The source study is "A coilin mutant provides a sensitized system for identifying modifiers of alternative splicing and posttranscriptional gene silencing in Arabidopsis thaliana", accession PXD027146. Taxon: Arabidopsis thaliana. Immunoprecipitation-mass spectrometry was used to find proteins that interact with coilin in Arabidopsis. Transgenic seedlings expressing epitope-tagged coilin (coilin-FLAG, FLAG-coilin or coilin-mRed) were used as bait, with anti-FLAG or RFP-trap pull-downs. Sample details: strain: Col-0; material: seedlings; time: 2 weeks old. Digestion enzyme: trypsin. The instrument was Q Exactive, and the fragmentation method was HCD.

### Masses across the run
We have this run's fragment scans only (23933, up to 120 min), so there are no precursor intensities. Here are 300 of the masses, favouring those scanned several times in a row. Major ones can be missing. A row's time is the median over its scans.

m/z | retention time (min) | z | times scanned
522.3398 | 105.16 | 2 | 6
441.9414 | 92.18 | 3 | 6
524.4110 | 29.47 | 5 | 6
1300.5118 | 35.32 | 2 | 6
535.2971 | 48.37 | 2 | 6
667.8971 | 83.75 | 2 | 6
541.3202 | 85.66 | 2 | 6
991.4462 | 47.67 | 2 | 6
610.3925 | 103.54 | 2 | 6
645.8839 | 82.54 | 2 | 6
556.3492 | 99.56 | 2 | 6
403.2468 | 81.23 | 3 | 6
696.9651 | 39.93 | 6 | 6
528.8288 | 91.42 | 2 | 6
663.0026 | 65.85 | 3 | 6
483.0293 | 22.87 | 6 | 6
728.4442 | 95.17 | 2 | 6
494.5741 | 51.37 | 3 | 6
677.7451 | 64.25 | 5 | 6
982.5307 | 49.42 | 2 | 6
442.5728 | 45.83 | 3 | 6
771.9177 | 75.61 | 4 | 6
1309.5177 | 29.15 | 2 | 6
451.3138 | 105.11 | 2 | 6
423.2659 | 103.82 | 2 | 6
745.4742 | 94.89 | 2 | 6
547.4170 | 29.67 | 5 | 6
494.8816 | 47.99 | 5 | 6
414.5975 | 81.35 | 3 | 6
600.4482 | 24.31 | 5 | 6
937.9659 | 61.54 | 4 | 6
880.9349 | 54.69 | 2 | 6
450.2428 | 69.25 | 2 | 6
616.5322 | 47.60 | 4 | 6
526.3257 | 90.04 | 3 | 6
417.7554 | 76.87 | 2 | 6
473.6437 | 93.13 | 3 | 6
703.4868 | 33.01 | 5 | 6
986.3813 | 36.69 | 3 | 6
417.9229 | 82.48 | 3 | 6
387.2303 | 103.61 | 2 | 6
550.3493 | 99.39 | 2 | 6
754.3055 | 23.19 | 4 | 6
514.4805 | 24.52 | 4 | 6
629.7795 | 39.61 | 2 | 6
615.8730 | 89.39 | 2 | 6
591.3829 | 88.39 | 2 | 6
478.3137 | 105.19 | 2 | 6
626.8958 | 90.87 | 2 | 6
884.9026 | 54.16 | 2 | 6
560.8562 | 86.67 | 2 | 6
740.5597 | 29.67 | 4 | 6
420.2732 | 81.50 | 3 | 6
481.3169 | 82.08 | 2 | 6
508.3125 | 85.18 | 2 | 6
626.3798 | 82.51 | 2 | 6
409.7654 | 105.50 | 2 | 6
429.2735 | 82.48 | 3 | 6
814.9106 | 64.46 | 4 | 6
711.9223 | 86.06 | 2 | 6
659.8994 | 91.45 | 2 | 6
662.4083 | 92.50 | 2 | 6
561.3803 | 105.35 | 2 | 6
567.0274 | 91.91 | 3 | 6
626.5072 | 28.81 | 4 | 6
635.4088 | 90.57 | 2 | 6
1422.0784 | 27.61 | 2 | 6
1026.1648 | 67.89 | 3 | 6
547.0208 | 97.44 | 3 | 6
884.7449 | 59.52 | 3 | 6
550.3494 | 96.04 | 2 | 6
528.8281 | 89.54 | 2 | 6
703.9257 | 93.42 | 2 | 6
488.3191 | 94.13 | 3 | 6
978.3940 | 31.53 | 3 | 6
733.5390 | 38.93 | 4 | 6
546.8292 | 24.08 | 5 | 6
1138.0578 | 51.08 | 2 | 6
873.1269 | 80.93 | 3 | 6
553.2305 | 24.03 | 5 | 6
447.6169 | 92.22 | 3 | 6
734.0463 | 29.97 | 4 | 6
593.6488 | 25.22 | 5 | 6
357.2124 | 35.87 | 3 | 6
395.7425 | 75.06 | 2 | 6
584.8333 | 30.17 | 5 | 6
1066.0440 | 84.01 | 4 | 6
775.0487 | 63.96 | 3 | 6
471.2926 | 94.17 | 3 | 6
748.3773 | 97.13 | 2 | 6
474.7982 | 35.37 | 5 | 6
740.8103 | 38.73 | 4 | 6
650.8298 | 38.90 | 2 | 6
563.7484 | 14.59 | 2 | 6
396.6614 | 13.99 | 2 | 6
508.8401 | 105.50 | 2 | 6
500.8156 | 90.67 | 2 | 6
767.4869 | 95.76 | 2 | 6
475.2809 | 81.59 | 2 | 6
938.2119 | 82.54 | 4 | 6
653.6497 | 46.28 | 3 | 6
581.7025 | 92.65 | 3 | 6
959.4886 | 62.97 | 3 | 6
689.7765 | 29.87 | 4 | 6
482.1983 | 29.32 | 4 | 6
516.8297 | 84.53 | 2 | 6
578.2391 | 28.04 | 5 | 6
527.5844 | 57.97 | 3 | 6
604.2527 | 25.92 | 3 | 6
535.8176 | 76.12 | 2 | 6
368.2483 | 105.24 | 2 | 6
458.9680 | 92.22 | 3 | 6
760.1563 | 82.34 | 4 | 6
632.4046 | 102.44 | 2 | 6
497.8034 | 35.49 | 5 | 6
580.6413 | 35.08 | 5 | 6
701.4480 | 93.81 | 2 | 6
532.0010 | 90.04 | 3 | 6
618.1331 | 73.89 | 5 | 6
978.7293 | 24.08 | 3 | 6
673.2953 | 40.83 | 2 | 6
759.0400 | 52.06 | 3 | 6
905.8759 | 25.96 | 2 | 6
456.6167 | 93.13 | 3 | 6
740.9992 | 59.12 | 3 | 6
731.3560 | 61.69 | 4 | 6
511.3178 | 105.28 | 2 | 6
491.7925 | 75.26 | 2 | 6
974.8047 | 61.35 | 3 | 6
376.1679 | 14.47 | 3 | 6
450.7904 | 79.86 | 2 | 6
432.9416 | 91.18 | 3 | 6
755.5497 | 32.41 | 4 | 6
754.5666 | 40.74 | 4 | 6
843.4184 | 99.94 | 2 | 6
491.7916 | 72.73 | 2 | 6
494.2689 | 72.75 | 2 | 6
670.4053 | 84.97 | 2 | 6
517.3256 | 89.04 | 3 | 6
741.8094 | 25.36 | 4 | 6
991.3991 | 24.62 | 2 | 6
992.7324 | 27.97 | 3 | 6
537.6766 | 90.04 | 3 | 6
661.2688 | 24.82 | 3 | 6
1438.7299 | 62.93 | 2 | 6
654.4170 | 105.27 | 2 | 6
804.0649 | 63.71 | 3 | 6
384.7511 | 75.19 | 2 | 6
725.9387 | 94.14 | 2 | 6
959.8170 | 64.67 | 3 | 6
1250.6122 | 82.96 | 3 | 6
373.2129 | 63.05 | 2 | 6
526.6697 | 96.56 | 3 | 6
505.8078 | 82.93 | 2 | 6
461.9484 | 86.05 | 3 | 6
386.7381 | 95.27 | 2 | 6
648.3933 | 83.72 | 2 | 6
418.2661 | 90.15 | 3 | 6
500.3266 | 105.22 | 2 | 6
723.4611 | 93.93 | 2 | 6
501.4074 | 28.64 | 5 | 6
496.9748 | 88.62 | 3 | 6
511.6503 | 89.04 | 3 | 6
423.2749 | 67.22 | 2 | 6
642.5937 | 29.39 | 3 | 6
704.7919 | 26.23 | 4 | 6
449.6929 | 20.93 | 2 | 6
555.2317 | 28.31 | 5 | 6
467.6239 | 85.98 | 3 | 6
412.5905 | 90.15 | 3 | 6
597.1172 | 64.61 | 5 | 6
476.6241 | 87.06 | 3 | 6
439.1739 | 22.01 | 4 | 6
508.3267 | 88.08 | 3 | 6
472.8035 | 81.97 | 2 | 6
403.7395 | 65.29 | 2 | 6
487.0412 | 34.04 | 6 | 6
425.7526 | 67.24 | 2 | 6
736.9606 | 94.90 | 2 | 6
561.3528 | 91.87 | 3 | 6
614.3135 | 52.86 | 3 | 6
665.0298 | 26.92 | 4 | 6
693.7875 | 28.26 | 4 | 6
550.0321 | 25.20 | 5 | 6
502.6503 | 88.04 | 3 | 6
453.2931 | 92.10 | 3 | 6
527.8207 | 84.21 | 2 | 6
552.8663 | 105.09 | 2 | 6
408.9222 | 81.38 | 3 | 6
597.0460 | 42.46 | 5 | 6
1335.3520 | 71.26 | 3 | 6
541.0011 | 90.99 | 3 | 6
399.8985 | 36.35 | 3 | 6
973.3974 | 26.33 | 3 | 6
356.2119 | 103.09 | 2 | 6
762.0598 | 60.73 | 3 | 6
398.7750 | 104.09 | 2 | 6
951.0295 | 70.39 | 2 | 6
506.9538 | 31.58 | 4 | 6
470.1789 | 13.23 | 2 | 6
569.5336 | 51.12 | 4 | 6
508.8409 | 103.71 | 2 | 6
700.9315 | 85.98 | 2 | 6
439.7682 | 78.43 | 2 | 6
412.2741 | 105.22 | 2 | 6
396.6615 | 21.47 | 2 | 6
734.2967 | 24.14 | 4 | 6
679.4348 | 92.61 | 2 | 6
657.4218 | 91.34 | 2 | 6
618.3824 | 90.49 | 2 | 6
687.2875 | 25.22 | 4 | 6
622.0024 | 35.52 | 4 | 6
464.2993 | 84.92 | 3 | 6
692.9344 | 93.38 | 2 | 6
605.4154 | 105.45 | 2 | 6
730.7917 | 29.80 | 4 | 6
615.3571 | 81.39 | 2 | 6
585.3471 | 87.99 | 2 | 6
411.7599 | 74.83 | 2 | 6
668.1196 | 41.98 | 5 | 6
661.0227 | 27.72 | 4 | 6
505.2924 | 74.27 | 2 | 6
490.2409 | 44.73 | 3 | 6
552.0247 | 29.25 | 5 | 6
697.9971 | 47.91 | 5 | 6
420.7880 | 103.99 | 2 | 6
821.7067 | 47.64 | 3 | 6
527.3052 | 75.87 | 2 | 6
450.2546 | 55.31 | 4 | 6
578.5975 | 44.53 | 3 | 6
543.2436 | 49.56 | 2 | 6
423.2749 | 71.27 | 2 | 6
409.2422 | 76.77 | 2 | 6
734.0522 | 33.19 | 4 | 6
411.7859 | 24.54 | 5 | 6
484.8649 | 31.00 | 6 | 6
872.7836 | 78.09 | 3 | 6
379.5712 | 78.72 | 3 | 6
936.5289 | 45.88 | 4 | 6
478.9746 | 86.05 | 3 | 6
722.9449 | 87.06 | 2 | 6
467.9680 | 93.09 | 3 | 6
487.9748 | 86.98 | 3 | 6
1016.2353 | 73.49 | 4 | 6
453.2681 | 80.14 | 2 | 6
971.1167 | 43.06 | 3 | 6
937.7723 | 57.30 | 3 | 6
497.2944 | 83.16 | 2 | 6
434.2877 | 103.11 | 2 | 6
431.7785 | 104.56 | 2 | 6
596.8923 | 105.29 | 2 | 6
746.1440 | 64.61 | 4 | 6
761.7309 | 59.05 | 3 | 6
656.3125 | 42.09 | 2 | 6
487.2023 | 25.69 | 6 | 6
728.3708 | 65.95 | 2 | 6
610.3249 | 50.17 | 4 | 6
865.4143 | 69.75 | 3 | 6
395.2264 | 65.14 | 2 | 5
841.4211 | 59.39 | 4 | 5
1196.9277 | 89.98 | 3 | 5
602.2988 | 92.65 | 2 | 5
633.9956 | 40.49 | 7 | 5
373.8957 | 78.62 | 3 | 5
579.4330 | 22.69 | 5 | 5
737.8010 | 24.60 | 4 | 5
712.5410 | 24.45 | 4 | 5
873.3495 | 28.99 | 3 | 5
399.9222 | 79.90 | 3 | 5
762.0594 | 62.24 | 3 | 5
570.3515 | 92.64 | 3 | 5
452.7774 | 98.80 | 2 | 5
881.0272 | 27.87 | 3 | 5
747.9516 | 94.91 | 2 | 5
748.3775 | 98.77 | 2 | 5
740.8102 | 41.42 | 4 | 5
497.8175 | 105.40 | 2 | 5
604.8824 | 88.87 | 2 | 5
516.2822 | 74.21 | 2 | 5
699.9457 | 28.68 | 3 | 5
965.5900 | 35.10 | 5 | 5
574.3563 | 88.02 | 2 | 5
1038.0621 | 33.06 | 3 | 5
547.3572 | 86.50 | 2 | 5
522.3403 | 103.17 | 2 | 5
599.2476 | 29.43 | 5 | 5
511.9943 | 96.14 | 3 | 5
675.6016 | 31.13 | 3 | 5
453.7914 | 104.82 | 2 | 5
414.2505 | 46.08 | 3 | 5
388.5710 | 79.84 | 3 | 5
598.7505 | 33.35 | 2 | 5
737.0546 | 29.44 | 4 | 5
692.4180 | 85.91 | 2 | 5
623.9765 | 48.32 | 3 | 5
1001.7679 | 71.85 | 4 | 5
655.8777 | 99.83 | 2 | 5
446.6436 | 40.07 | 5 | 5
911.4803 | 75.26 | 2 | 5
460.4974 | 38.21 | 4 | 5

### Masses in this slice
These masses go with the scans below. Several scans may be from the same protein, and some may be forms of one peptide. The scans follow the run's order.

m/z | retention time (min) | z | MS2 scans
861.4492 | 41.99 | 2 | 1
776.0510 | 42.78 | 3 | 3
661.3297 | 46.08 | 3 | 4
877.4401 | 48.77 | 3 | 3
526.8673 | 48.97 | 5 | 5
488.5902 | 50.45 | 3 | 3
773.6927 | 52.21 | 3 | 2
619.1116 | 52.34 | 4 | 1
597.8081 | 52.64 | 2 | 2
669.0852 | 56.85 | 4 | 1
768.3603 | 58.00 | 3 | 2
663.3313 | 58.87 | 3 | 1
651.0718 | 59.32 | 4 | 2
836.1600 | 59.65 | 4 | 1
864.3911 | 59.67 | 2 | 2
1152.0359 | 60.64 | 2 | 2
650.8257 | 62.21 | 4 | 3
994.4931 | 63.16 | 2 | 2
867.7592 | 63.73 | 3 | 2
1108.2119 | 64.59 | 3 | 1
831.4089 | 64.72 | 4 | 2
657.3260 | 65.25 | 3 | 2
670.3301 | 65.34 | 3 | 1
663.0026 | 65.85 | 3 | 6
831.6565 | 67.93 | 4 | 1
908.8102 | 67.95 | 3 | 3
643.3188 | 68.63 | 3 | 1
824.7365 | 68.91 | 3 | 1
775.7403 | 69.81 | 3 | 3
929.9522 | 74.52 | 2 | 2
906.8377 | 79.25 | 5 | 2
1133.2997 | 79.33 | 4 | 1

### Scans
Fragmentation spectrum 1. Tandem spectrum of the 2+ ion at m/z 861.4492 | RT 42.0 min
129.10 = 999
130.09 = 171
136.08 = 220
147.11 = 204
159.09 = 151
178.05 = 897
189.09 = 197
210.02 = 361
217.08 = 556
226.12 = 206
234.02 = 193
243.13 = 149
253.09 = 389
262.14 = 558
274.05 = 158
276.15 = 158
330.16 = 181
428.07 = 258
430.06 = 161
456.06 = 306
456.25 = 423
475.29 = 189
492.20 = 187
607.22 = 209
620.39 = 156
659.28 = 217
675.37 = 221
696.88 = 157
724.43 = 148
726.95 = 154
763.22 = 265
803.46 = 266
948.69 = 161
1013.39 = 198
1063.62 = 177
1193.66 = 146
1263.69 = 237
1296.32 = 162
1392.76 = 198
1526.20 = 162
Peptide call: SELEAEFIKEAAKEK - almost certain
What each peak is:
y1-H2O	129.10
y1-NH3	130.09
y1	147.11
a2	189.09
b2	217.08
y2	276.15
b3	330.16
y4	475.29
b6	659.28
y6	675.37
y12(2+)	696.88
y7	803.46
y9	1063.62
y11	1263.69
y12	1392.76

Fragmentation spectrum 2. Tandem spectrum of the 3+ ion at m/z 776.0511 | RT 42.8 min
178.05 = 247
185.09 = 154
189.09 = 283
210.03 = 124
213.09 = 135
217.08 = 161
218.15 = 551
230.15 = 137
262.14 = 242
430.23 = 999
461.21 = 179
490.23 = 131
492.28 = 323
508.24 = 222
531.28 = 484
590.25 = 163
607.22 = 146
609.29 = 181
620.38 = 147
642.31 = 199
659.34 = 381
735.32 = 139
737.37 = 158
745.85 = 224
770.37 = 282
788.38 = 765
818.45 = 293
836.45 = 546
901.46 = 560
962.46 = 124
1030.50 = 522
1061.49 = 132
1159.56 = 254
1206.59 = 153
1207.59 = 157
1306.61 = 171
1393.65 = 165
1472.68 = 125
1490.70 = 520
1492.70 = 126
Peptide call: SEKYTKVPSFEELEQTPDAK - almost certain
What each peak is:
internal PS	185.09
a2	189.09
internal PD	213.09
b2	217.08
y2	218.15
internal TK	230.15
y4	430.23
internal PSFE	461.21
b4-H2O	490.23
internal YTKV	492.28
b4	508.24
y5	531.28
internal PSFEE	590.25
b5	609.29
y6-NH3	642.31
y6	659.34
y13(2+)	745.85
p-NH3(3+)	770.37
y7	788.38
b7-H2O	818.45
b7	836.45
y8	901.46
y9	1030.50
y10	1159.56
y11	1306.61
y12	1393.65
y13	1490.70

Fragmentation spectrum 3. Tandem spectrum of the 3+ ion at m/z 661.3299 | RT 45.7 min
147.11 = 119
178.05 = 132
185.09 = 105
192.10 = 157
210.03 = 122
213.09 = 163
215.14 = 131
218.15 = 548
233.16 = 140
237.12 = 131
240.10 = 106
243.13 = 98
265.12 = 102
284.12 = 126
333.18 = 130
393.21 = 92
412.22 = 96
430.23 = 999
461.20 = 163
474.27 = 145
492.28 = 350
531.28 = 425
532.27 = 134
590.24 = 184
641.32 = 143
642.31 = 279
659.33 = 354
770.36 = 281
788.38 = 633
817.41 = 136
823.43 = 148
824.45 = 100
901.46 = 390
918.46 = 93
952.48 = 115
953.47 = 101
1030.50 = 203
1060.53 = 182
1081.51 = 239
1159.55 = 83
Against scan 2, this peptide measures about 344.16 Da lighter. Recurring here: scan 2's y2, y4, y5, y6, y7, y8, y9 and y10. Shifted by that mass: scan 2's b5 to 265.12 (b2 here), b7 to 492.28 (b4 here).
Peptide call: YTKVPSFEELEQTPDAK - almost certain
What each peak is:
y1	147.11
internal PS	185.09
internal PD	213.09
internal EL-CO	215.14
y2	218.15
a2	237.12
internal EL	243.13
b2	265.12
internal PDA	284.12
y3	333.18
b3	393.21
b7(2+)	412.22
y4	430.23
internal PSFE	461.20
b4-H2O	474.27
b4	492.28
y5	531.28
internal PSFEE	590.24
y6-H2O	641.32
y6-NH3	642.31
y6	659.33
y7-H2O	770.36
y7	788.38
b7	823.43
y8	901.46
b8	952.48
y9	1030.50
b9	1081.51
y10	1159.55

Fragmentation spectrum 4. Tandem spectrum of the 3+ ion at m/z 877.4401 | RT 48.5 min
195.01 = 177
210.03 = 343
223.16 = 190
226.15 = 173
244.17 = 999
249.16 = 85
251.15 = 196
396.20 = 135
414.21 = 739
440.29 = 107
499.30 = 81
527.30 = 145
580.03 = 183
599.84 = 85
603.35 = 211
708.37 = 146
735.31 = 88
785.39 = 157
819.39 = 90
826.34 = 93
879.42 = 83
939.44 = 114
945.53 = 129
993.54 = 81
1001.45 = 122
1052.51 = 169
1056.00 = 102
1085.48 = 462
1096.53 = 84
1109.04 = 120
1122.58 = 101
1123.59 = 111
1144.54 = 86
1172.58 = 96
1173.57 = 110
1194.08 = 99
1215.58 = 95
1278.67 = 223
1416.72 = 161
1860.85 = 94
Peptide call: YLHIC[+57.0215]ANETIHGVEFKDYPVPK - almost certain
What each peak is:
internal LH-CO	223.16
y2-H2O	226.15
y2	244.17
a2	249.16
internal LH	251.15
b3-H2O	396.20
b3	414.21
y4	440.29
a4	499.30
b4	527.30
y5	603.35
y12(2+)	708.37
y20(3+)	785.39
b14(2+)	819.39
y8	993.54
b8	1001.45
y18(2+)	1052.51
b9-NH3	1085.48
y19(2+)	1109.04
y9	1122.58
b19(2+)	1144.54
b20(2+)	1194.08
b10	1215.58
y11	1278.67

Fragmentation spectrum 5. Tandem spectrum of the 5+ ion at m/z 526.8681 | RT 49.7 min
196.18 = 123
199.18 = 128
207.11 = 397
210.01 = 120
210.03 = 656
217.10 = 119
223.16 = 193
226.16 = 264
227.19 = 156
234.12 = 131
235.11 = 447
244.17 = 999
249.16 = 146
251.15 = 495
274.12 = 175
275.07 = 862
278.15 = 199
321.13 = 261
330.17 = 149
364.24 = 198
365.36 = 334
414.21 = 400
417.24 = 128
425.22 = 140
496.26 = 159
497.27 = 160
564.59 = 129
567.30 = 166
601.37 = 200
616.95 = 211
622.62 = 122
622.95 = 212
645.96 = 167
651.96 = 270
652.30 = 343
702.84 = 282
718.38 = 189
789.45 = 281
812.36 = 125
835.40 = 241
Peptide call: YLHIC[+57.0215]ANETIHGVEFKDYPVPK - about even
What each peak is:
y2-H2O	226.16
y2	244.17
a2	249.16
b3	414.21
y8(2+)	497.27
y6	718.38

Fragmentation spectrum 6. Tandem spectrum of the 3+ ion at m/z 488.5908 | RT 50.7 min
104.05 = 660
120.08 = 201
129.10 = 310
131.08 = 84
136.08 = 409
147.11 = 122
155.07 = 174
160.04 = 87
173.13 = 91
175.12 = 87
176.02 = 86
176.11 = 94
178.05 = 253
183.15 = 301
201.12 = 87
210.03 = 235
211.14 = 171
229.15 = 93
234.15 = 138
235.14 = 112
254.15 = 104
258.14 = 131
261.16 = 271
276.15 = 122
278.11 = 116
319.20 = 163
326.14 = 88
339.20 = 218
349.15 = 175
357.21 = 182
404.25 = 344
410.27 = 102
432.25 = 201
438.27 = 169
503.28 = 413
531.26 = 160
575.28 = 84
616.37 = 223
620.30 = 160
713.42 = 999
Peptide call: ASIYNAMPLAGVEK - almost certain
What each peak is:
immonium M	104.05
y1-H2O	129.10
a2	131.08
immonium Y	136.08
y1	147.11
internal SI-CO	173.13
internal PL-CO	183.15
internal SI	201.12
internal PL	211.14
b3-H2O	254.15
y2-H2O	258.14
y2	276.15
internal YN	278.11
internal PLAG	339.20
internal YNA	349.15
y7(2+)	357.21
y4	432.25
internal PLAGV	438.27
y5	503.28
b5-H2O	531.26
y6	616.37
b6	620.30
y7	713.42

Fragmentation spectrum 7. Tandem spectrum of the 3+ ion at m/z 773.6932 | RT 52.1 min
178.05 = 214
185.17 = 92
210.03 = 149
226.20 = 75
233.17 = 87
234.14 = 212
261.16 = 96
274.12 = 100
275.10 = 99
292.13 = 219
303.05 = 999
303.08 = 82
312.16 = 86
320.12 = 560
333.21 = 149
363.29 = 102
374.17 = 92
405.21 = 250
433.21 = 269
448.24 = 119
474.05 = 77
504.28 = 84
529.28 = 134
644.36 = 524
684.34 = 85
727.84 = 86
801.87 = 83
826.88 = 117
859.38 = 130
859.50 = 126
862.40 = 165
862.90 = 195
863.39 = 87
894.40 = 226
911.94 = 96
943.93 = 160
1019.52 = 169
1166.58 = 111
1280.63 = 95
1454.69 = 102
Peptide call: N[+0.9840]GFLVADM[+15.9949]SSNFC[+57.0215]SKPVDVSK - highly likely
What each peak is:
internal FL-CO	233.17
y2	234.14
internal FL	261.16
a3	292.13
internal PVD	312.16
b3	320.12
y3	333.21
a4	405.21
b4	433.21
y4	448.24
y6	644.36
y12(2+)	684.34
y16-CH4SO(2+)	862.40
y16-CH4SO(2+) iso1	862.90
y16(2+)	894.40
y17-CH4SO(2+)	911.94
y17(2+)	943.93
y9	1019.52
y10	1166.58
y11	1280.63
y13	1454.69

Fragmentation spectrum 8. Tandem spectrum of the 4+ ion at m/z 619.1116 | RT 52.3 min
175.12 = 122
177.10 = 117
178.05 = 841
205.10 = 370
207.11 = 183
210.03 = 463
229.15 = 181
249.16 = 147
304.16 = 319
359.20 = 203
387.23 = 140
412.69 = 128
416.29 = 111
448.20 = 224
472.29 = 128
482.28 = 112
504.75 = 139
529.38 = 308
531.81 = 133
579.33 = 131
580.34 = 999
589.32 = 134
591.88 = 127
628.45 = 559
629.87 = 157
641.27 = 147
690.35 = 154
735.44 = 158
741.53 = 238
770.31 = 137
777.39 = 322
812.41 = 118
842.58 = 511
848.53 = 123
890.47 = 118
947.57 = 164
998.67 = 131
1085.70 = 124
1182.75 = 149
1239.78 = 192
Peptide call: FGVIYGGAQKNVGPSGVTIVIIRK - almost certain
What each peak is:
a2	177.10
b2	205.10
b3	304.16
y3	416.29
y4	529.38
y11(2+)	591.88
y5	628.45
y6	741.53
y7	842.58
y19(2+)	947.57
y9	998.67
y10	1085.70
y11	1182.75
y12	1239.78

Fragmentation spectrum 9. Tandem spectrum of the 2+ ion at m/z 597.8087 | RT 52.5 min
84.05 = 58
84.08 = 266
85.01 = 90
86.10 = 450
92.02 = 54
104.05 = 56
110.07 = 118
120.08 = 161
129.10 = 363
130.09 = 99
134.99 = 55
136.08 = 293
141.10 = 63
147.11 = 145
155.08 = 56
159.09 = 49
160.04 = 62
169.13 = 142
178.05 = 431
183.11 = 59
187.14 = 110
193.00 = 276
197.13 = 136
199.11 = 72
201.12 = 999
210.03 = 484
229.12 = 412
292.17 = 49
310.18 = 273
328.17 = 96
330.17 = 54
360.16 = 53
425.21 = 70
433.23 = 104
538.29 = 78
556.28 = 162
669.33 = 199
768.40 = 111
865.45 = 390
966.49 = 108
Peptide call: DITPVMLDYK - almost certain
What each peak is:
immonium K-NH3	84.08
immonium L/I	86.10
immonium M	104.05
y1-H2O	129.10
y1-NH3	130.09
immonium Y	136.08
y1	147.11
internal PV-CO	169.13
internal PV	197.13
internal TP	199.11
a2	201.12
b2	229.12
y2-H2O	292.17
y2	310.18
internal PVM	328.17
b3	330.17
internal MLD	360.16
y3	425.21
y7(2+)	433.23
y4	538.29
internal PVMLD	556.28
y5	669.33
y6	768.40
y7	865.45
y8	966.49

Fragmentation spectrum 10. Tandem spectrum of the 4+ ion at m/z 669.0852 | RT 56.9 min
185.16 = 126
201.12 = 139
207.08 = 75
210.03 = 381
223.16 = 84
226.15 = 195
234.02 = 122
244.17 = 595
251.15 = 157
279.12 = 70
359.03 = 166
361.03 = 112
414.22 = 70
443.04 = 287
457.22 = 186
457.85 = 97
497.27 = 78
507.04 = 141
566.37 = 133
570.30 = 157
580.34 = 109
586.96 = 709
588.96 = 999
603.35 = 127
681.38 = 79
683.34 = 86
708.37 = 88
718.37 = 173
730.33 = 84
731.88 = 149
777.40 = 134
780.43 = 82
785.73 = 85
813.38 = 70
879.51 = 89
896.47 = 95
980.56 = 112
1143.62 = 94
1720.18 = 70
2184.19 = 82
Peptide call: [+43.0058]-YLHIC[+57.0215]ANETIHGVEFKDYPVPK - about even
What each peak is:
b1	207.08
y2-H2O	226.15
y2	244.17
b3	457.22
y8(2+)	497.27
b4	570.30
y5	603.35
y12(2+)	708.37
y6	718.37
b5	730.33

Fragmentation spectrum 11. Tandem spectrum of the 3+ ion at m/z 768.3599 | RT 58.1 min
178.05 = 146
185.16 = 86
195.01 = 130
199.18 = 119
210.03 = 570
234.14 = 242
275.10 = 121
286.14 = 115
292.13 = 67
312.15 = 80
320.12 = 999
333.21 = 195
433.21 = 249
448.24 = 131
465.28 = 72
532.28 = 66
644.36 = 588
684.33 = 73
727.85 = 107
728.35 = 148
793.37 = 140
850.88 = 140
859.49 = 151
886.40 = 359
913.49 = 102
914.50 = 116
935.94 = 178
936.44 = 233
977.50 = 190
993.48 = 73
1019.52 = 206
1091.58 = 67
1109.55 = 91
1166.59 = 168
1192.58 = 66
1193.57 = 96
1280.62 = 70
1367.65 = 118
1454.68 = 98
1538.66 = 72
Against scan 7, this peptide measures about 16.00 Da lighter. Recurring here: scan 7's y3, y4, y6, y9, y10, y11, y12(2+) and y13. Moved by the same mass, divided by the ion's charge: that scan's y16(2+) to 886.40, y17(2+) to 935.94.
Peptide call: N[+0.9840]GFLVADMSSNFC[+57.0215]SKPVDVSK - highly likely
What each peak is:
y2	234.14
internal VAD	286.14
a3	292.13
internal PVD	312.15
b3	320.12
y3	333.21
b4	433.21
y4	448.24
b5	532.28
y6	644.36
y12(2+)	684.33
y13(2+)	727.85
y13(2+) iso1	728.35
y14(2+)	793.37
y15(2+)	850.88
y8	859.49
y16(2+)	886.40
y17(2+)	935.94
y17(2+) iso1	936.44
y9	1019.52
y10	1166.59
y11	1280.62
y12	1367.65
y13	1454.68

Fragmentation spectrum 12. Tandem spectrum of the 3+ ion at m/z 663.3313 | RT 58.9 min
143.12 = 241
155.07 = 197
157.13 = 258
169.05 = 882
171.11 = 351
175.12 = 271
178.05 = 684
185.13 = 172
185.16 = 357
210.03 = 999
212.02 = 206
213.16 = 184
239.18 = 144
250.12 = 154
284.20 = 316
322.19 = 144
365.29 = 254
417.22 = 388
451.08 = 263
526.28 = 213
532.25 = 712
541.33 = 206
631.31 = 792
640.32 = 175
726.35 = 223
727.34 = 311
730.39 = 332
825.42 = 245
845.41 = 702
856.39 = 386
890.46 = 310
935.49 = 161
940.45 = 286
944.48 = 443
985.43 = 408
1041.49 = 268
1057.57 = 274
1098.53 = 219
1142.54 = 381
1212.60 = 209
Peptide call: KADLLYN[+0.9840]AIEESNGFFR - highly likely
What each peak is:
y1	175.12
y2	322.19
y4	526.28
b5	541.33
b11(2+)	631.31
y5	640.32
y6	727.34
y7	856.39
b8	890.46
y8	985.43
y9	1098.53

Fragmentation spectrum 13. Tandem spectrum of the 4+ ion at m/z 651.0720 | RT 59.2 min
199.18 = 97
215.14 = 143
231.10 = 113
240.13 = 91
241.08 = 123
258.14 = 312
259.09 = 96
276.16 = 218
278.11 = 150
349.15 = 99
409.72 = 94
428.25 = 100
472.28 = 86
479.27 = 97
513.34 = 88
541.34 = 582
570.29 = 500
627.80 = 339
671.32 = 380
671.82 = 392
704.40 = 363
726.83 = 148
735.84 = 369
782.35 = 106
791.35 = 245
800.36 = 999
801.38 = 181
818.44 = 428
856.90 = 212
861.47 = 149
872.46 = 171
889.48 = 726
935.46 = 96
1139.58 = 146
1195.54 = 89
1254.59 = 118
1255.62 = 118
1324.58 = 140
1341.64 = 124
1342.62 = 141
Compared with scan 12, the neutral mass is about 613.29 Da heavier. Recurring here: scan 12's b5. Shifted by that mass: scan 12's y2 to 935.46 (y7 here), y4 to 1139.58 (y9 here).
Peptide call: KADLLYNAIEESN[+0.9840]GFFRC[+57.0215]PVEK - almost certain
What each peak is:
internal EE-CO	231.10
internal EE-H2O	241.08
y2-H2O	258.14
internal EE	259.09
y2	276.16
internal YN	278.11
internal YNA	349.15
b7(2+)	409.72
b4	428.25
y4	472.28
a5	513.34
b5	541.34
y9(2+)	570.29
y10(2+)	627.80
y11(2+)	671.32
y11(2+) iso1	671.82
b6	704.40
y12-H2O(2+)	726.83
y12(2+)	735.84
y13-H2O(2+)	791.35
y13(2+)	800.36
y20(3+)	801.38
b7	818.44
y14(2+)	856.90
b8-NH3	872.46
b8	889.48
y7	935.46
y9	1139.58
y10	1254.59
y11	1341.64

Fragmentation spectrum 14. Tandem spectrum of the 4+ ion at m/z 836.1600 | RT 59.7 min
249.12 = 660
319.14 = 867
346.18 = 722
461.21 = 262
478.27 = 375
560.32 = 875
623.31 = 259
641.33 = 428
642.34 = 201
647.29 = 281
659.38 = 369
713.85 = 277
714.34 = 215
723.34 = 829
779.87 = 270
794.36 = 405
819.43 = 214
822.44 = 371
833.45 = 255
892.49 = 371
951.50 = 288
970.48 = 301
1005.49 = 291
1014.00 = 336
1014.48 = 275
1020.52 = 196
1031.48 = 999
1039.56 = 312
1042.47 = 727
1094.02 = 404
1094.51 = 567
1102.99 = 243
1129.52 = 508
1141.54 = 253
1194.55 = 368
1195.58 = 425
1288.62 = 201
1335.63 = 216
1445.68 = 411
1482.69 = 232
Peptide call: NGFLVADM[+15.9949]SSNFC[+57.0215]SKPVDVSKFGVIYGGAQK as its M+3 isotope - about even; or NGFLVADM[+15.9949]SSN[+0.9840]FC[+57.0215]SKPVDVSKFGVIYGGAQK as its M+2 isotope - less likely
Deamidation and a 13C precursor both add about 1 Da.
What each peak is for the leading candidate:
b3	319.14
y6	623.31
y9	892.49
y19(2+)	1020.52
y10	1039.56
b21-H2O(2+)	1141.54
y27-NH3(2+)	1445.68

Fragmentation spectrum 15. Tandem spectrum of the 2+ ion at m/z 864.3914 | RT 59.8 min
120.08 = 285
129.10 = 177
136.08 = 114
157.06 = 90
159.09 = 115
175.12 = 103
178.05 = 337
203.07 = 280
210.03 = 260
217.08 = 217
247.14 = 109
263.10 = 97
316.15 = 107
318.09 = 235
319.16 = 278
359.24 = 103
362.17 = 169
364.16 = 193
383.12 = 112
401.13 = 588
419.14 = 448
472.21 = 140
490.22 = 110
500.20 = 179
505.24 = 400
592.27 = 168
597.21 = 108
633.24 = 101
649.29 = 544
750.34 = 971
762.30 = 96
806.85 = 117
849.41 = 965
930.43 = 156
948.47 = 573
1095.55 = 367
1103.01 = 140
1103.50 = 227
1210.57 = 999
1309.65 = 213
Peptide call: SDDTVDFVVTGSWGDK - almost certain
What each peak is:
immonium F	120.08
y1-H2O	129.10
immonium W	159.09
b2	203.07
internal DT	217.08
internal FV	247.14
internal DF	263.10
internal DTV	316.15
b3	318.09
y3	319.16
internal VDF	362.17
b4-H2O	401.13
b4	419.14
b5-H2O	500.20
y4	505.24
y5	592.27
b6	633.24
y6	649.29
y7	750.34
b7-H2O	762.30
y8	849.41
y9	948.47
y10	1095.55
y11	1210.57
y12	1309.65

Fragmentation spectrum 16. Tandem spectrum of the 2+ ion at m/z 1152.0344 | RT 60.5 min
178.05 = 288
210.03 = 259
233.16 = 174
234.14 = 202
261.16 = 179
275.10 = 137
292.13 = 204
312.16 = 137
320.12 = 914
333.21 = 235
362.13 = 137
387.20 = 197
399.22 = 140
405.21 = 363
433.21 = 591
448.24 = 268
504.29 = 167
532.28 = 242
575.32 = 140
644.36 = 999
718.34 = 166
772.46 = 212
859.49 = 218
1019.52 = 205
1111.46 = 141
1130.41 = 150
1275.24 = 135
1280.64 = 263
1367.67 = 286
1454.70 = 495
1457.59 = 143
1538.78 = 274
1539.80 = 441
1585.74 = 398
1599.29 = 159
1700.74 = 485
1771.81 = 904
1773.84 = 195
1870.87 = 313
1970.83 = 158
The same neutral mass as scan 11, at another charge, but 2 min later. Shared peaks include that scan's y3, y4, y6, y8, y9, y11, y12 and y13.
Peptide call: N[+0.9840]GFLVADMSSNFC[+57.0215]SKPVDVSK - highly likely
What each peak is:
internal FL-CO	233.16
y2	234.14
internal FL	261.16
a3	292.13
internal PVD	312.16
b3	320.12
y3	333.21
internal LVAD	399.22
a4	405.21
b4	433.21
y4	448.24
a5	504.29
b5	532.28
y6	644.36
b7	718.34
y7	772.46
y8	859.49
y9	1019.52
y11	1280.64
y12	1367.67
y13	1454.70
y14	1585.74
y15	1700.74
y16	1771.81
y17	1870.87

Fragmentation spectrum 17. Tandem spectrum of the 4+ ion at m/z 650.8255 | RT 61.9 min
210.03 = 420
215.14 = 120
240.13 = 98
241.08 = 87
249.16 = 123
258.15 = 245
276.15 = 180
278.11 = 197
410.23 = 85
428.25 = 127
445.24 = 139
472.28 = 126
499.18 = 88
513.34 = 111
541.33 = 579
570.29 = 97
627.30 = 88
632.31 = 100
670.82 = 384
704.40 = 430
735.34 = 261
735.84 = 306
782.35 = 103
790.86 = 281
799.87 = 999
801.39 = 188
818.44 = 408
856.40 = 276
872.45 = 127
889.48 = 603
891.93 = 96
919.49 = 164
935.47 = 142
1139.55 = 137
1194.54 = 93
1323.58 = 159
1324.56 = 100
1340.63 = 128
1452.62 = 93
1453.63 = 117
Relative to scan 13, the neutral mass is about 0.99 Da lighter. Recurring here: scan 13's b6, b7, b8, y2, y4, y7, y9 and y9(2+). Moved by the same mass, divided by the ion's charge: that scan's y10(2+) to 627.30, y11 to 1340.63, y11(2+) to 670.82, y12(2+) to 735.34, y13(2+) to 799.87.
Peptide call: KADLLYNAIEESNGFFRC[+57.0215]PVEK - almost certain
What each peak is:
y2-H2O	258.15
y2	276.15
internal YN	278.11
b4-H2O	410.23
b4	428.25
b8(2+)	445.24
y4	472.28
a5	513.34
b5	541.33
y9(2+)	570.29
y10(2+)	627.30
y5	632.31
y11(2+)	670.82
b6	704.40
y12(2+)	735.34
y12(2+) iso1	735.84
y13-H2O(2+)	790.86
y13(2+)	799.87
b7	818.44
y14(2+)	856.40
b8-NH3	872.45
b8	889.48
y15(2+)	891.93
y7	935.47
y9	1139.55
y11	1340.63

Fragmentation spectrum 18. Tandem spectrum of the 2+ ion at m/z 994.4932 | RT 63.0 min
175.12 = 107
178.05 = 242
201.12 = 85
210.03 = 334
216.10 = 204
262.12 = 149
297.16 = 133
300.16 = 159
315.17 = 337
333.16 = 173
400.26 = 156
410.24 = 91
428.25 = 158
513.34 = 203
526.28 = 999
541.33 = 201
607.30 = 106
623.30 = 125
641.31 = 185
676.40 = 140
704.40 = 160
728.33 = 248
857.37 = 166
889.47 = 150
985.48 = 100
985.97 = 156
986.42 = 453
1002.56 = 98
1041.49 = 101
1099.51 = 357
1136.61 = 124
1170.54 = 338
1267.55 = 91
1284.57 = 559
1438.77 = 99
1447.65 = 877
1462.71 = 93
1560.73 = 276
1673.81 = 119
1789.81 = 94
Same neutral mass as scan 12, at another charge, but 4 min later. A modification may sit on another residue here, which would move the fragments between the two sites. Recurring here: that scan's b5, y1 and y4.
Peptide call: KADLLYNAIEESN[+0.9840]GFFR - almost certain
What each peak is:
y1	175.12
b3-H2O	297.16
internal ADL	300.16
b3	315.17
a4	400.26
b4-H2O	410.24
b4	428.25
a5	513.34
y4	526.28
b5	541.33
y5	641.31
a6	676.40
b6	704.40
y6	728.33
y7	857.37
b8	889.47
p-H2O(2+)	985.48
y8	986.42
b9	1002.56
y9	1099.51
y10	1170.54
y11-NH3	1267.55
y11	1284.57
y12	1447.65
b13	1462.71
y13	1560.73
y14	1673.81

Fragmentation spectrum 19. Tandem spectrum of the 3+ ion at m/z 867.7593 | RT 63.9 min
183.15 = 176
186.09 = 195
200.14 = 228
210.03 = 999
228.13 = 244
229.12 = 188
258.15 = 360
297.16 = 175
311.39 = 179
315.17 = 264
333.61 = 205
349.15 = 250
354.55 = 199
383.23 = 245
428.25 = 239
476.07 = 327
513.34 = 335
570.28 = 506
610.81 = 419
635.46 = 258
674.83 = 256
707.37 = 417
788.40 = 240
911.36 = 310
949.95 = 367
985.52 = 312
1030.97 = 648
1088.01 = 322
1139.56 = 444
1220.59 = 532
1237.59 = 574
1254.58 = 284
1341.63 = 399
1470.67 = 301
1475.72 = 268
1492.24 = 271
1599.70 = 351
Same neutral mass as scan 13, in a different charge state, but 5 min later. Recurring here: scan 13's b4, y9, y9(2+), y10 and y11.
Peptide call: KADLLYNAIEESN[+0.9840]GFFRC[+57.0215]PVEK - highly likely
What each peak is:
internal NA	186.09
b2	200.14
internal DL	229.12
y2-H2O	258.15
b3-H2O	297.16
b3	315.17
internal YNA	349.15
b4	428.25
y9(2+)	570.28
y6	788.40
b9-NH3	985.52
y17(2+)	1030.97
y9	1139.56
y10-NH3	1237.59
y10	1254.58
y11	1341.63
y12	1470.67
y13	1599.70

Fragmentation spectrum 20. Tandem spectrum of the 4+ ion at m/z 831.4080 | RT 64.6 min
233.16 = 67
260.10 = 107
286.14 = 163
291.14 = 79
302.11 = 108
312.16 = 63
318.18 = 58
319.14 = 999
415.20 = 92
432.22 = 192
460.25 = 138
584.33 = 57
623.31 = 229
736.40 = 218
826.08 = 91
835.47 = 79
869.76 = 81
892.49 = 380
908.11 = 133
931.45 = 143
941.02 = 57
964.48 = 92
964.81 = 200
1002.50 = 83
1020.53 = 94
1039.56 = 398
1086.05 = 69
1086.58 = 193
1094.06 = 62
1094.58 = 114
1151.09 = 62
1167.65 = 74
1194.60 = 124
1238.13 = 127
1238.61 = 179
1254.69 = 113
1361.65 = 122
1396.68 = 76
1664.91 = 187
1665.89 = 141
Peptide call: NGFLVADMSSNFC[+57.0215]SKPVDVSKFGVIYGGAQK - almost certain
What each peak is:
internal VAD	286.14
a3	291.14
b3-NH3	302.11
y6(2+)	312.16
internal GFL	318.18
b3	319.14
b4-NH3	415.20
b4	432.22
y5	460.25
y11(2+)	584.33
y6	623.31
y7	736.40
y8	835.47
y9	892.49
y26(3+)	931.45
y27(3+)	964.48
y27(3+) iso1	964.81
y19(2+)	1020.53
y10	1039.56
y20(2+)	1094.06
y21(2+)	1151.09
y11	1167.65
y22(2+)	1194.60
y23(2+)	1238.13
y12	1254.69
y26(2+)	1396.68
y16	1664.91

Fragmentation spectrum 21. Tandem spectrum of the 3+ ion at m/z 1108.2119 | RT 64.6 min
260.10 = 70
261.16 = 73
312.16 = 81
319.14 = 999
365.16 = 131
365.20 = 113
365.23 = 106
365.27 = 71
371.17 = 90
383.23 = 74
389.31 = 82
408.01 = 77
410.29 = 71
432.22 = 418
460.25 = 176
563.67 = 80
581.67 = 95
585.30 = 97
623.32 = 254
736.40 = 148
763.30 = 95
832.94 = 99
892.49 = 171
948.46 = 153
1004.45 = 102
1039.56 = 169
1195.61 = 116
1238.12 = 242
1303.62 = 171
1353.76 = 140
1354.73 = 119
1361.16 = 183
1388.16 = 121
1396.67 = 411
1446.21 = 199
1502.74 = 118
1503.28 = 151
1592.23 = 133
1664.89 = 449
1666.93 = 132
Same neutral mass as scan 20, at another charge and at about the same time. The peaks in common include that scan's y6, y6(2+), y7, y9, y10, y16, y23(2+) and y26(2+).
Peptide call: NGFLVADMSSNFC[+57.0215]SKPVDVSKFGVIYGGAQK - highly likely
What each peak is:
internal FL	261.16
y6(2+)	312.16
b3	319.14
b4	432.22
y5	460.25
b6-NH3	585.30
y6	623.32
y7	736.40
y16(2+)	832.94
y9	892.49
b10-H2O	1004.45
y10	1039.56
y23(2+)	1238.12
y24(2+)	1303.62
y13	1353.76
y25(2+)	1361.16
y26-NH3(2+)	1388.16
y26(2+)	1396.67
y27(2+)	1446.21
y28(2+)	1502.74
y16	1664.89

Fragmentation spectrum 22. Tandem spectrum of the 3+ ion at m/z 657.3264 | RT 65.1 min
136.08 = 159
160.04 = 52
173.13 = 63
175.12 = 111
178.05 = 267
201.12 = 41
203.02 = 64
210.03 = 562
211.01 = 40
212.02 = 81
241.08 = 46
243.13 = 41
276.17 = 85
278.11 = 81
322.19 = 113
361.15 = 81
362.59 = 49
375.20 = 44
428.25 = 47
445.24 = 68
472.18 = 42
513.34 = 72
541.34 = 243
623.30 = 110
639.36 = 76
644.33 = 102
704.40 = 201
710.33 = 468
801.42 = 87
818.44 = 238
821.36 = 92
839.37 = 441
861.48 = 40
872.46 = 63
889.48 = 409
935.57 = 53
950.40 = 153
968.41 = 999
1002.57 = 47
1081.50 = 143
Compared with scan 18, this peptide measures about 18.01 Da lighter. Recurring here: that scan's b4, b5, b6, b8, b9 and y1. Shifted by that mass: that scan's y5 to 623.30, y6 to 710.33, y7 to 839.37, y8 to 968.41, y9 to 1081.50.
Peptide call: KADLLYNAIEESN[-17.0265]GFFR - more likely than not
What each peak is:
immonium Y	136.08
y1	175.12
internal IE	243.13
internal YN	278.11
y2	322.19
b4	428.25
b8(2+)	445.24
a5	513.34
b5	541.34
y5	623.30
b6	704.40
y6	710.33
b7-NH3	801.42
b7	818.44
y7-H2O	821.36
y7	839.37
b8-NH3	872.46
b8	889.48
y8-H2O	950.40
y8	968.41
b9	1002.57
y9	1081.50

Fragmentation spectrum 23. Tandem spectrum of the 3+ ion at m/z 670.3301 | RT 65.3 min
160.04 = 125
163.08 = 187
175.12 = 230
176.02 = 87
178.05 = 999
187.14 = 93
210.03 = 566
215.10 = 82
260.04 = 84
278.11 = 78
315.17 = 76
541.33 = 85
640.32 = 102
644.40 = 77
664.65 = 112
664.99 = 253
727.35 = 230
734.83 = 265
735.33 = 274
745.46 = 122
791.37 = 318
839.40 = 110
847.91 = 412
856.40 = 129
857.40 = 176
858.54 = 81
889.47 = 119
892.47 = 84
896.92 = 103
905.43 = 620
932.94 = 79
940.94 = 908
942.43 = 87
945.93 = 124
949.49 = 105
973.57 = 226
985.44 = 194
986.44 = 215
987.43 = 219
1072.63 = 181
Relative to scan 12, this peptide measures about 21.00 Da heavier. The peaks in common include scan 12's b5, y1, y5, y6 and y7.
Peptide call: KADLLYNAIEESNGFFR plus a sodium ion in place of a proton (+21.982 Da), site not determined - highly likely
What each peak is:
y1	175.12
internal YN	278.11
b3	315.17
b5	541.33
y5	640.32
p-NH3(3+)	664.65
p-NH3(3+) iso1	664.99
y6	727.35
y12(2+)	734.83
y12(2+) iso1	735.33
y13(2+)	791.37
y14-NH3(2+)	839.40
y14(2+)	847.91
y7	856.40
b8	889.47
y15-NH3(2+)	896.92
y15(2+)	905.43
y16(2+)	940.94

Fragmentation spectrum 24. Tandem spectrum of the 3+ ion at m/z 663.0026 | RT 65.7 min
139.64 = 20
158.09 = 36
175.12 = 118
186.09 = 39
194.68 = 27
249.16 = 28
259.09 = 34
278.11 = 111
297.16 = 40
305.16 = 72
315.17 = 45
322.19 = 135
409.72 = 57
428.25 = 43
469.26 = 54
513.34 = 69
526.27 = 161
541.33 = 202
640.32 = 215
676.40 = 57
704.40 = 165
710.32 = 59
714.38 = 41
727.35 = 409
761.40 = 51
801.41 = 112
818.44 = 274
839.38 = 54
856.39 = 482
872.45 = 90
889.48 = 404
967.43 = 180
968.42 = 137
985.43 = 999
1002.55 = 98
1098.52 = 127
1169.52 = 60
Against scan 18, this peptide measures about 0.99 Da lighter. Shared peaks include that scan's b3, b4, b5, b6, b8, b9, y1 and y4. Shifted by that mass: scan 18's y5 to 640.32, y6 to 727.35, y7 to 856.39, y8 to 985.43, y9 to 1098.52.
Peptide call: KADLLYNAIEESNGFFR - almost certain
What each peak is:
y1-NH3	158.09
y1	175.12
internal NA	186.09
internal EE	259.09
internal YN	278.11
b3-H2O	297.16
y2-NH3	305.16
b3	315.17
y2	322.19
b7(2+)	409.72
b4	428.25
y3	469.26
a5	513.34
y4	526.27
b5	541.33
y5	640.32
a6	676.40
b6	704.40
y6-NH3	710.32
y6	727.35
b7-NH3	801.41
b7	818.44
y7-NH3	839.38
y7	856.39
b8-NH3	872.45
b8	889.48
y8-H2O	967.43
y8-NH3	968.42
y8	985.43
b9	1002.55
y9	1098.52

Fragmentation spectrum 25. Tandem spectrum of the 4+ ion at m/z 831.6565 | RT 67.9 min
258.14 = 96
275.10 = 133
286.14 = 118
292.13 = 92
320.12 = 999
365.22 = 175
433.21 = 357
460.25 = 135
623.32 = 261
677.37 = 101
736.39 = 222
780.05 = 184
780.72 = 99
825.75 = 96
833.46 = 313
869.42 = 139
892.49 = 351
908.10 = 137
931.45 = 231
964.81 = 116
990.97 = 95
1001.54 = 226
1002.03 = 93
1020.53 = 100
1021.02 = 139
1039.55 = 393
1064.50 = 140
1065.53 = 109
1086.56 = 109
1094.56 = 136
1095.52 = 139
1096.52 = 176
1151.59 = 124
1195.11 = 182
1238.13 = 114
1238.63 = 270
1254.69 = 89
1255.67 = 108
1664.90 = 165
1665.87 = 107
Compared with scan 21, the neutral mass is about 0.98 Da heavier. Shared peaks include that scan's y5, y6, y7, y9, y10, y16 and y23(2+). Moved by the same mass: scan 21's b3 to 320.12, b4 to 433.21.
Peptide call: N[+0.9840]GFLVADMSSNFC[+57.0215]SKPVDVSKFGVIYGGAQK - highly likely
What each peak is:
y2-NH3	258.14
internal VAD	286.14
a3	292.13
b3	320.12
b4	433.21
y5	460.25
y6	623.32
y13(2+)	677.37
y7	736.39
y23(3+)	825.75
y24(3+)	869.42
y9	892.49
y26(3+)	931.45
y19(2+)	1020.53
y10	1039.55
y23(2+)	1238.13
y23(2+) iso1	1238.63
y12	1254.69
y16	1664.90

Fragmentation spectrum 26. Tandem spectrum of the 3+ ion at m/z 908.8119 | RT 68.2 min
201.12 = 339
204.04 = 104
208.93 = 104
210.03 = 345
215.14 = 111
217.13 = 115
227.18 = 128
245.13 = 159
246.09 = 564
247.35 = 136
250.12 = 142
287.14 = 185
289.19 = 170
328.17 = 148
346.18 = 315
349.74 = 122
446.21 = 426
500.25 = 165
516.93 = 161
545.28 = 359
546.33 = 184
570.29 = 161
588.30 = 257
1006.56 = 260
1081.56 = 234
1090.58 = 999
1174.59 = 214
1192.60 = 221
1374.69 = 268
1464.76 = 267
Peptide call: SLMNVPFTLEKSELEAEFIKEAAK - highly likely
What each peak is:
b2	201.12
internal TL	215.14
internal PF-CO	217.13
internal PF	245.13
internal MN	246.09
y3	289.19
internal PFT-H2O	328.17
internal PFT	346.18
b4	446.21
b5	545.28
y5	546.33
internal PFTLE	588.30
y9	1006.56
y19(2+)	1090.58
y13	1464.76

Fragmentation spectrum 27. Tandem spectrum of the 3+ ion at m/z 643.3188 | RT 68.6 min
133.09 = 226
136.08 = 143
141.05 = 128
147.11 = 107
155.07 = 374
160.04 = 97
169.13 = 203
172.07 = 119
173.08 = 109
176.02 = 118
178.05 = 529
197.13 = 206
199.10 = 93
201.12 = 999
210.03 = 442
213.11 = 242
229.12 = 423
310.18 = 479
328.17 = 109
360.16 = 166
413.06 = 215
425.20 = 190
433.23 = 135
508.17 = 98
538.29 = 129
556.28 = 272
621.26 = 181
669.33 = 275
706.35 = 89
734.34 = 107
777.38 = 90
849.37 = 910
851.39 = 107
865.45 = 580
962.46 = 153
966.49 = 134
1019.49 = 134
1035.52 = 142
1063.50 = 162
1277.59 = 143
Against scan 9, this peptide measures about 733.33 Da heavier. Recurring here: that scan's y1, y2, y3, y4, y5, y7, y7(2+) and y8. Moved by the same mass: that scan's b2 to 962.46 (b9 here), b3 to 1063.50 (b10 here).
Peptide call: DLIGNAQDITPVMLDYK plus a sodium ion in place of a proton (+21.982 Da), site not determined - highly likely
What each peak is:
immonium Y	136.08
y1	147.11
y2	310.18
internal PVM	328.17
internal MLD	360.16
y3	425.20
y7(2+)	433.23
y4	538.29
internal PVMLD	556.28
y5	669.33
a7	706.35
b7	734.34
b8	849.37
y7	865.45
b9	962.46
y8	966.49
b10	1063.50

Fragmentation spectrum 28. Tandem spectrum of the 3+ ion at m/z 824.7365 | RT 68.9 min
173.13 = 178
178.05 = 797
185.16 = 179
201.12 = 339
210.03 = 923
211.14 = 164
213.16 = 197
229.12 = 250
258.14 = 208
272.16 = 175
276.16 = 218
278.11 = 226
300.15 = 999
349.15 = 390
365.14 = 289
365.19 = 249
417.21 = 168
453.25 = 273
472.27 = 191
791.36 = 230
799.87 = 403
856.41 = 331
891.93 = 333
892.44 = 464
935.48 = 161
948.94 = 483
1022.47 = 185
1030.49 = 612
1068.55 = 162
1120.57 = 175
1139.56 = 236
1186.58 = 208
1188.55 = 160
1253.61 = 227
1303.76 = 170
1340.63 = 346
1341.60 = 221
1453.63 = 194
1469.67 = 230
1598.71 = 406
Relative to scan 17, the neutral mass is about 128.09 Da lighter. The peaks in common include scan 17's y2, y4, y7, y9, y11, y13(2+), y14(2+) and y15(2+). Shifted by that mass: that scan's b4 to 300.15 (b3 here).
Peptide call: ADLLYNAIEESNGFFRC[+57.0215]PVEK - almost certain
What each peak is:
internal DL-CO	201.12
internal DL	229.12
y2-H2O	258.14
a3	272.16
y2	276.16
internal YN	278.11
b3	300.15
internal YNA	349.15
y4	472.27
y13-NH3(2+)	791.36
y13(2+)	799.87
y14(2+)	856.41
y15(2+)	891.93
y15(2+) iso1	892.44
y7	935.48
y16(2+)	948.94
y17(2+)	1030.49
y9	1139.56
y10	1253.61
y11	1340.63
y12	1469.67
y13	1598.71

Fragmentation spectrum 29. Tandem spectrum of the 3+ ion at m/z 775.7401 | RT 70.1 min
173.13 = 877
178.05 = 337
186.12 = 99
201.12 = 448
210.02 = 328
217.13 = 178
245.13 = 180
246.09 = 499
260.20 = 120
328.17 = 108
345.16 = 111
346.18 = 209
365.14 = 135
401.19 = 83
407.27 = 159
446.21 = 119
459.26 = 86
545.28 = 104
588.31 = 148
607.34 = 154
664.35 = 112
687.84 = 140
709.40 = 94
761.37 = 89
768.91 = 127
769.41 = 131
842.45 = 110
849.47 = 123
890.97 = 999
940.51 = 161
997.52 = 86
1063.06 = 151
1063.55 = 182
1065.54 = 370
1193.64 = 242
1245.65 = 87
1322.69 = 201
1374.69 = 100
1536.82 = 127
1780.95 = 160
Compared with scan 26, the neutral mass is about 399.22 Da lighter. Recurring here: that scan's b2, b4 and b5. Shifted by that mass, divided by the ion's charge: scan 26's y9 to 607.34 (y5 here), y13 to 1065.54 (y9 here), y19(2+) to 890.97 (y15(2+) here).
Peptide call: SLMNVPFTLEKSELEAEFIK - almost certain
What each peak is:
a2	173.13
b2	201.12
internal PF-CO	217.13
internal PF	245.13
internal MN	246.09
y2	260.20
internal PFT-H2O	328.17
internal MNV	345.16
internal PFT	346.18
y3	407.27
b4	446.21
internal PFTL	459.26
b5	545.28
internal PFTLE	588.31
y5	607.34
y13(2+)	768.91
y13(2+) iso1	769.41
y14(2+)	842.45
y7	849.47
y15(2+)	890.97
y16(2+)	940.51
y17(2+)	997.52
y18(2+)	1063.06
y9	1065.54
y10	1193.64
y11	1322.69
y13	1536.82
y15	1780.95

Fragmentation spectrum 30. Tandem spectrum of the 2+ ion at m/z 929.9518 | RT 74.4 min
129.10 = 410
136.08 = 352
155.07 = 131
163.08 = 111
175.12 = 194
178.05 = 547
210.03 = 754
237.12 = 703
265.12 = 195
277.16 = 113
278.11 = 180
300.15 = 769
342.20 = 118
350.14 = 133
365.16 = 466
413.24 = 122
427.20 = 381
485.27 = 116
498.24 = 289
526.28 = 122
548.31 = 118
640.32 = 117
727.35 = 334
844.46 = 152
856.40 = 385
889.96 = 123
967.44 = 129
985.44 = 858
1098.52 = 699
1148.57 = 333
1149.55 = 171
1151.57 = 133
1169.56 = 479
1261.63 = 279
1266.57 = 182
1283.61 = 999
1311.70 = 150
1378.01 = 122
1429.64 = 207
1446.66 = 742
Relative to scan 24, this peptide measures about 128.10 Da lighter. The peaks in common include scan 24's y1, y4, y5, y6, y7, y8 and y9. Moved by the same mass: that scan's b4 to 300.15 (b3 here), b5 to 413.24 (b4 here).
Peptide call: ADLLYNAIEESNGFFR - almost certain
What each peak is:
immonium Y	136.08
y1	175.12
internal LY	277.16
internal YN	278.11
b3	300.15
internal DLL	342.20
b4	413.24
y4	526.28
y5	640.32
y6	727.35
y7	856.40
y8-H2O	967.44
y8	985.44
y9	1098.52
y10	1169.56
y11-NH3	1266.57
y11	1283.61
y12-NH3	1429.64
y12	1446.66

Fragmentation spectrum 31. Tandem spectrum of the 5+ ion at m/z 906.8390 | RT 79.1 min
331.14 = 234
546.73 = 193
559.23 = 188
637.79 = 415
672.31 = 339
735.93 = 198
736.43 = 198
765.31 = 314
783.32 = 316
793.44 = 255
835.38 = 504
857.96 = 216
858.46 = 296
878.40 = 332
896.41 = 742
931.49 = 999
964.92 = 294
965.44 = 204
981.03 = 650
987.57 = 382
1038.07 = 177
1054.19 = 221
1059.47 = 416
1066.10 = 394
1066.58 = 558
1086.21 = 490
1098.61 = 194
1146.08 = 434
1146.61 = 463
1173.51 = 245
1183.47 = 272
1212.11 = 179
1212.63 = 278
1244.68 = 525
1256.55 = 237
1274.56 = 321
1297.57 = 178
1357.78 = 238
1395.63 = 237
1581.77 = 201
Peptide call: IHDENSSLYNTPPC[+57.0215]FGIYMC[+57.0215]GLVFEDLLEQGGLKEVEKK - highly likely
What each peak is:
internal C[+57.0215]GL	331.14
internal PPC[+57.0215]FG	559.23
b11(2+)	637.79
y13(2+)	735.93
b7-H2O	765.31
b7	783.32
y14(2+)	793.44
y15(2+)	857.96
y15(2+) iso1	858.46
b8-H2O	878.40
b8	896.41
y16(2+)	931.49
b17-NH3(2+)	964.92
y17(2+)	981.03
y9	987.57
b9	1059.47
y19(2+)	1066.10
y28(3+)	1086.21
y10-NH3	1098.61
y20(2+)	1146.08
b10	1173.51
y11	1244.68
b11-H2O	1256.55
b11	1274.56
y12	1357.78

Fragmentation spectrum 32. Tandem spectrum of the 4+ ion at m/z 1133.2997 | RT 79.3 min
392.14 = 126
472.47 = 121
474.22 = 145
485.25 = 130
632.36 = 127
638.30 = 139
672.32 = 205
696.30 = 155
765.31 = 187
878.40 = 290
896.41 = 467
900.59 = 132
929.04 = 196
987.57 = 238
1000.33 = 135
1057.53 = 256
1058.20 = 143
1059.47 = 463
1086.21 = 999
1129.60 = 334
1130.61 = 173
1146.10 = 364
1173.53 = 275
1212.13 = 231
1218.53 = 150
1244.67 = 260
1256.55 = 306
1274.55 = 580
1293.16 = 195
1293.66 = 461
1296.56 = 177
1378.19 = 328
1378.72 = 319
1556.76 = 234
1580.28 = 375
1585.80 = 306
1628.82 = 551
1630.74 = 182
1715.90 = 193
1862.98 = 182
Same neutral mass as scan 31, in a different charge state and at about the same time. Shared peaks include that scan's b8, b9, b10, b11, y9, y11, y20(2+) and y28(3+).
Peptide call: IHDENSSLYNTPPC[+57.0215]FGIYMC[+57.0215]GLVFEDLLEQGGLKEVEKK - highly likely
What each peak is:
internal FED	392.14
y5	632.36
internal PPC[+57.0215]FGI	672.32
b6	696.30
b7-H2O	765.31
b8-H2O	878.40
b8	896.41
y9	987.57
b9	1059.47
y28(3+)	1086.21
y20(2+)	1146.10
b10	1173.53
y11	1244.67
b11-H2O	1256.55
b11	1274.55
y22(2+)	1293.16
y22(2+) iso1	1293.66
y24(2+)	1378.19
y27(2+)	1580.28
y28(2+)	1628.82

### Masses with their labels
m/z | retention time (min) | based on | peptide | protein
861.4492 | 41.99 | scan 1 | SELEAEFIKEAAKEK | PSAT1 (or a close relative)
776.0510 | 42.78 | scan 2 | SEKYTKVPSFEELEQTPDAK | PSAT1
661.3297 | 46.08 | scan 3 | YTKVPSFEELEQTPDAK | PSAT1
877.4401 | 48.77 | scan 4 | YLHIC[+57.0215]ANETIHGVEFKDYPVPK | PSAT1
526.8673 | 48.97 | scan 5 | YLHIC[+57.0215]ANETIHGVEFKDYPVPK (uncertain) | PSAT1, if the peptide is right
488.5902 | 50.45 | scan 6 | ASIYNAMPLAGVEK | PSAT1 (or a close relative)
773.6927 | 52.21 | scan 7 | N[+0.9840]GFLVADM[+15.9949]SSNFC[+57.0215]SKPVDVSK | PSAT1
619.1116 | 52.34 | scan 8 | FGVIYGGAQKNVGPSGVTIVIIRK | PSAT1
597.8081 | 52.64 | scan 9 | DITPVMLDYK | PSAT1 (or a close relative)
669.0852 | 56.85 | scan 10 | [+43.0058]-YLHIC[+57.0215]ANETIHGVEFKDYPVPK (only a guess) | PSAT1, if the peptide is right
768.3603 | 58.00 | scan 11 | N[+0.9840]GFLVADMSSNFC[+57.0215]SKPVDVSK | PSAT1
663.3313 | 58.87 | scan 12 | KADLLYN[+0.9840]AIEESNGFFR | PSAT1
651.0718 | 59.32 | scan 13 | KADLLYNAIEESN[+0.9840]GFFRC[+57.0215]PVEK | PSAT1
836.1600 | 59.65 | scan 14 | NGFLVADM[+15.9949]SSNFC[+57.0215]SKPVDVSKFGVIYGGAQK as its M+3 isotope (only a guess) | PSAT1, if the peptide is right
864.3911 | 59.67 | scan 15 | SDDTVDFVVTGSWGDK | PSAT1
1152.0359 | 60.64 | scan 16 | N[+0.9840]GFLVADMSSNFC[+57.0215]SKPVDVSK | PSAT1
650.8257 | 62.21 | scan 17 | KADLLYNAIEESNGFFRC[+57.0215]PVEK | PSAT1
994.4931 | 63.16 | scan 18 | KADLLYNAIEESN[+0.9840]GFFR | PSAT1
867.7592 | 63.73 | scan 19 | KADLLYNAIEESN[+0.9840]GFFRC[+57.0215]PVEK | PSAT1
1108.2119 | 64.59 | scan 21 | NGFLVADMSSNFC[+57.0215]SKPVDVSKFGVIYGGAQK | PSAT1
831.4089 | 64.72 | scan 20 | NGFLVADMSSNFC[+57.0215]SKPVDVSKFGVIYGGAQK | PSAT1
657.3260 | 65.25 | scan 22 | KADLLYNAIEESN[-17.0265]GFFR (uncertain) | PSAT1, if the peptide is right
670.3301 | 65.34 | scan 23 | KADLLYNAIEESNGFFR with a sodium ion in place of a proton (+21.982 Da) (unlocalised) | PSAT1
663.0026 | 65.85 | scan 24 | KADLLYNAIEESNGFFR | PSAT1
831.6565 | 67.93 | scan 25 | N[+0.9840]GFLVADMSSNFC[+57.0215]SKPVDVSKFGVIYGGAQK | PSAT1
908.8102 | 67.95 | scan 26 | SLMNVPFTLEKSELEAEFIKEAAK | PSAT1 (or a close relative)
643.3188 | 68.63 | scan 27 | DLIGNAQDITPVMLDYK, carrying a sodium ion in place of a proton (+21.982 Da) at an undetermined site | PSAT1
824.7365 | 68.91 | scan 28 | ADLLYNAIEESNGFFRC[+57.0215]PVEK | PSAT1
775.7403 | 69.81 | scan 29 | SLMNVPFTLEKSELEAEFIK | PSAT1 (or a close relative)
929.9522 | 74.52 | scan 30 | ADLLYNAIEESNGFFR | PSAT1
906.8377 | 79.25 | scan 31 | IHDENSSLYNTPPC[+57.0215]FGIYMC[+57.0215]GLVFEDLLEQGGLKEVEKK | PSAT1
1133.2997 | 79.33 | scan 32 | IHDENSSLYNTPPC[+57.0215]FGIYMC[+57.0215]GLVFEDLLEQGGLKEVEKK | PSAT1

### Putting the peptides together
- Scans 1, 2, 3, 4, 6, 7, 8, 9, 11, 12, 13, 15, 16, 17, 18, 19, 20, 21, 23, 24, 25, 26, 27, 28, 29, 30, 31 and 32: 18 peptides of Phosphoserine aminotransferase 1, chloroplastic (PSAT1, Q96255). These scans cover residues 159-174, 193-335, 339-360, 364-389 and 404-417 of its 430 residues. 5 of the peptides could also come from a close relative. Scans 5, 10, 14 and 22 may belong here too.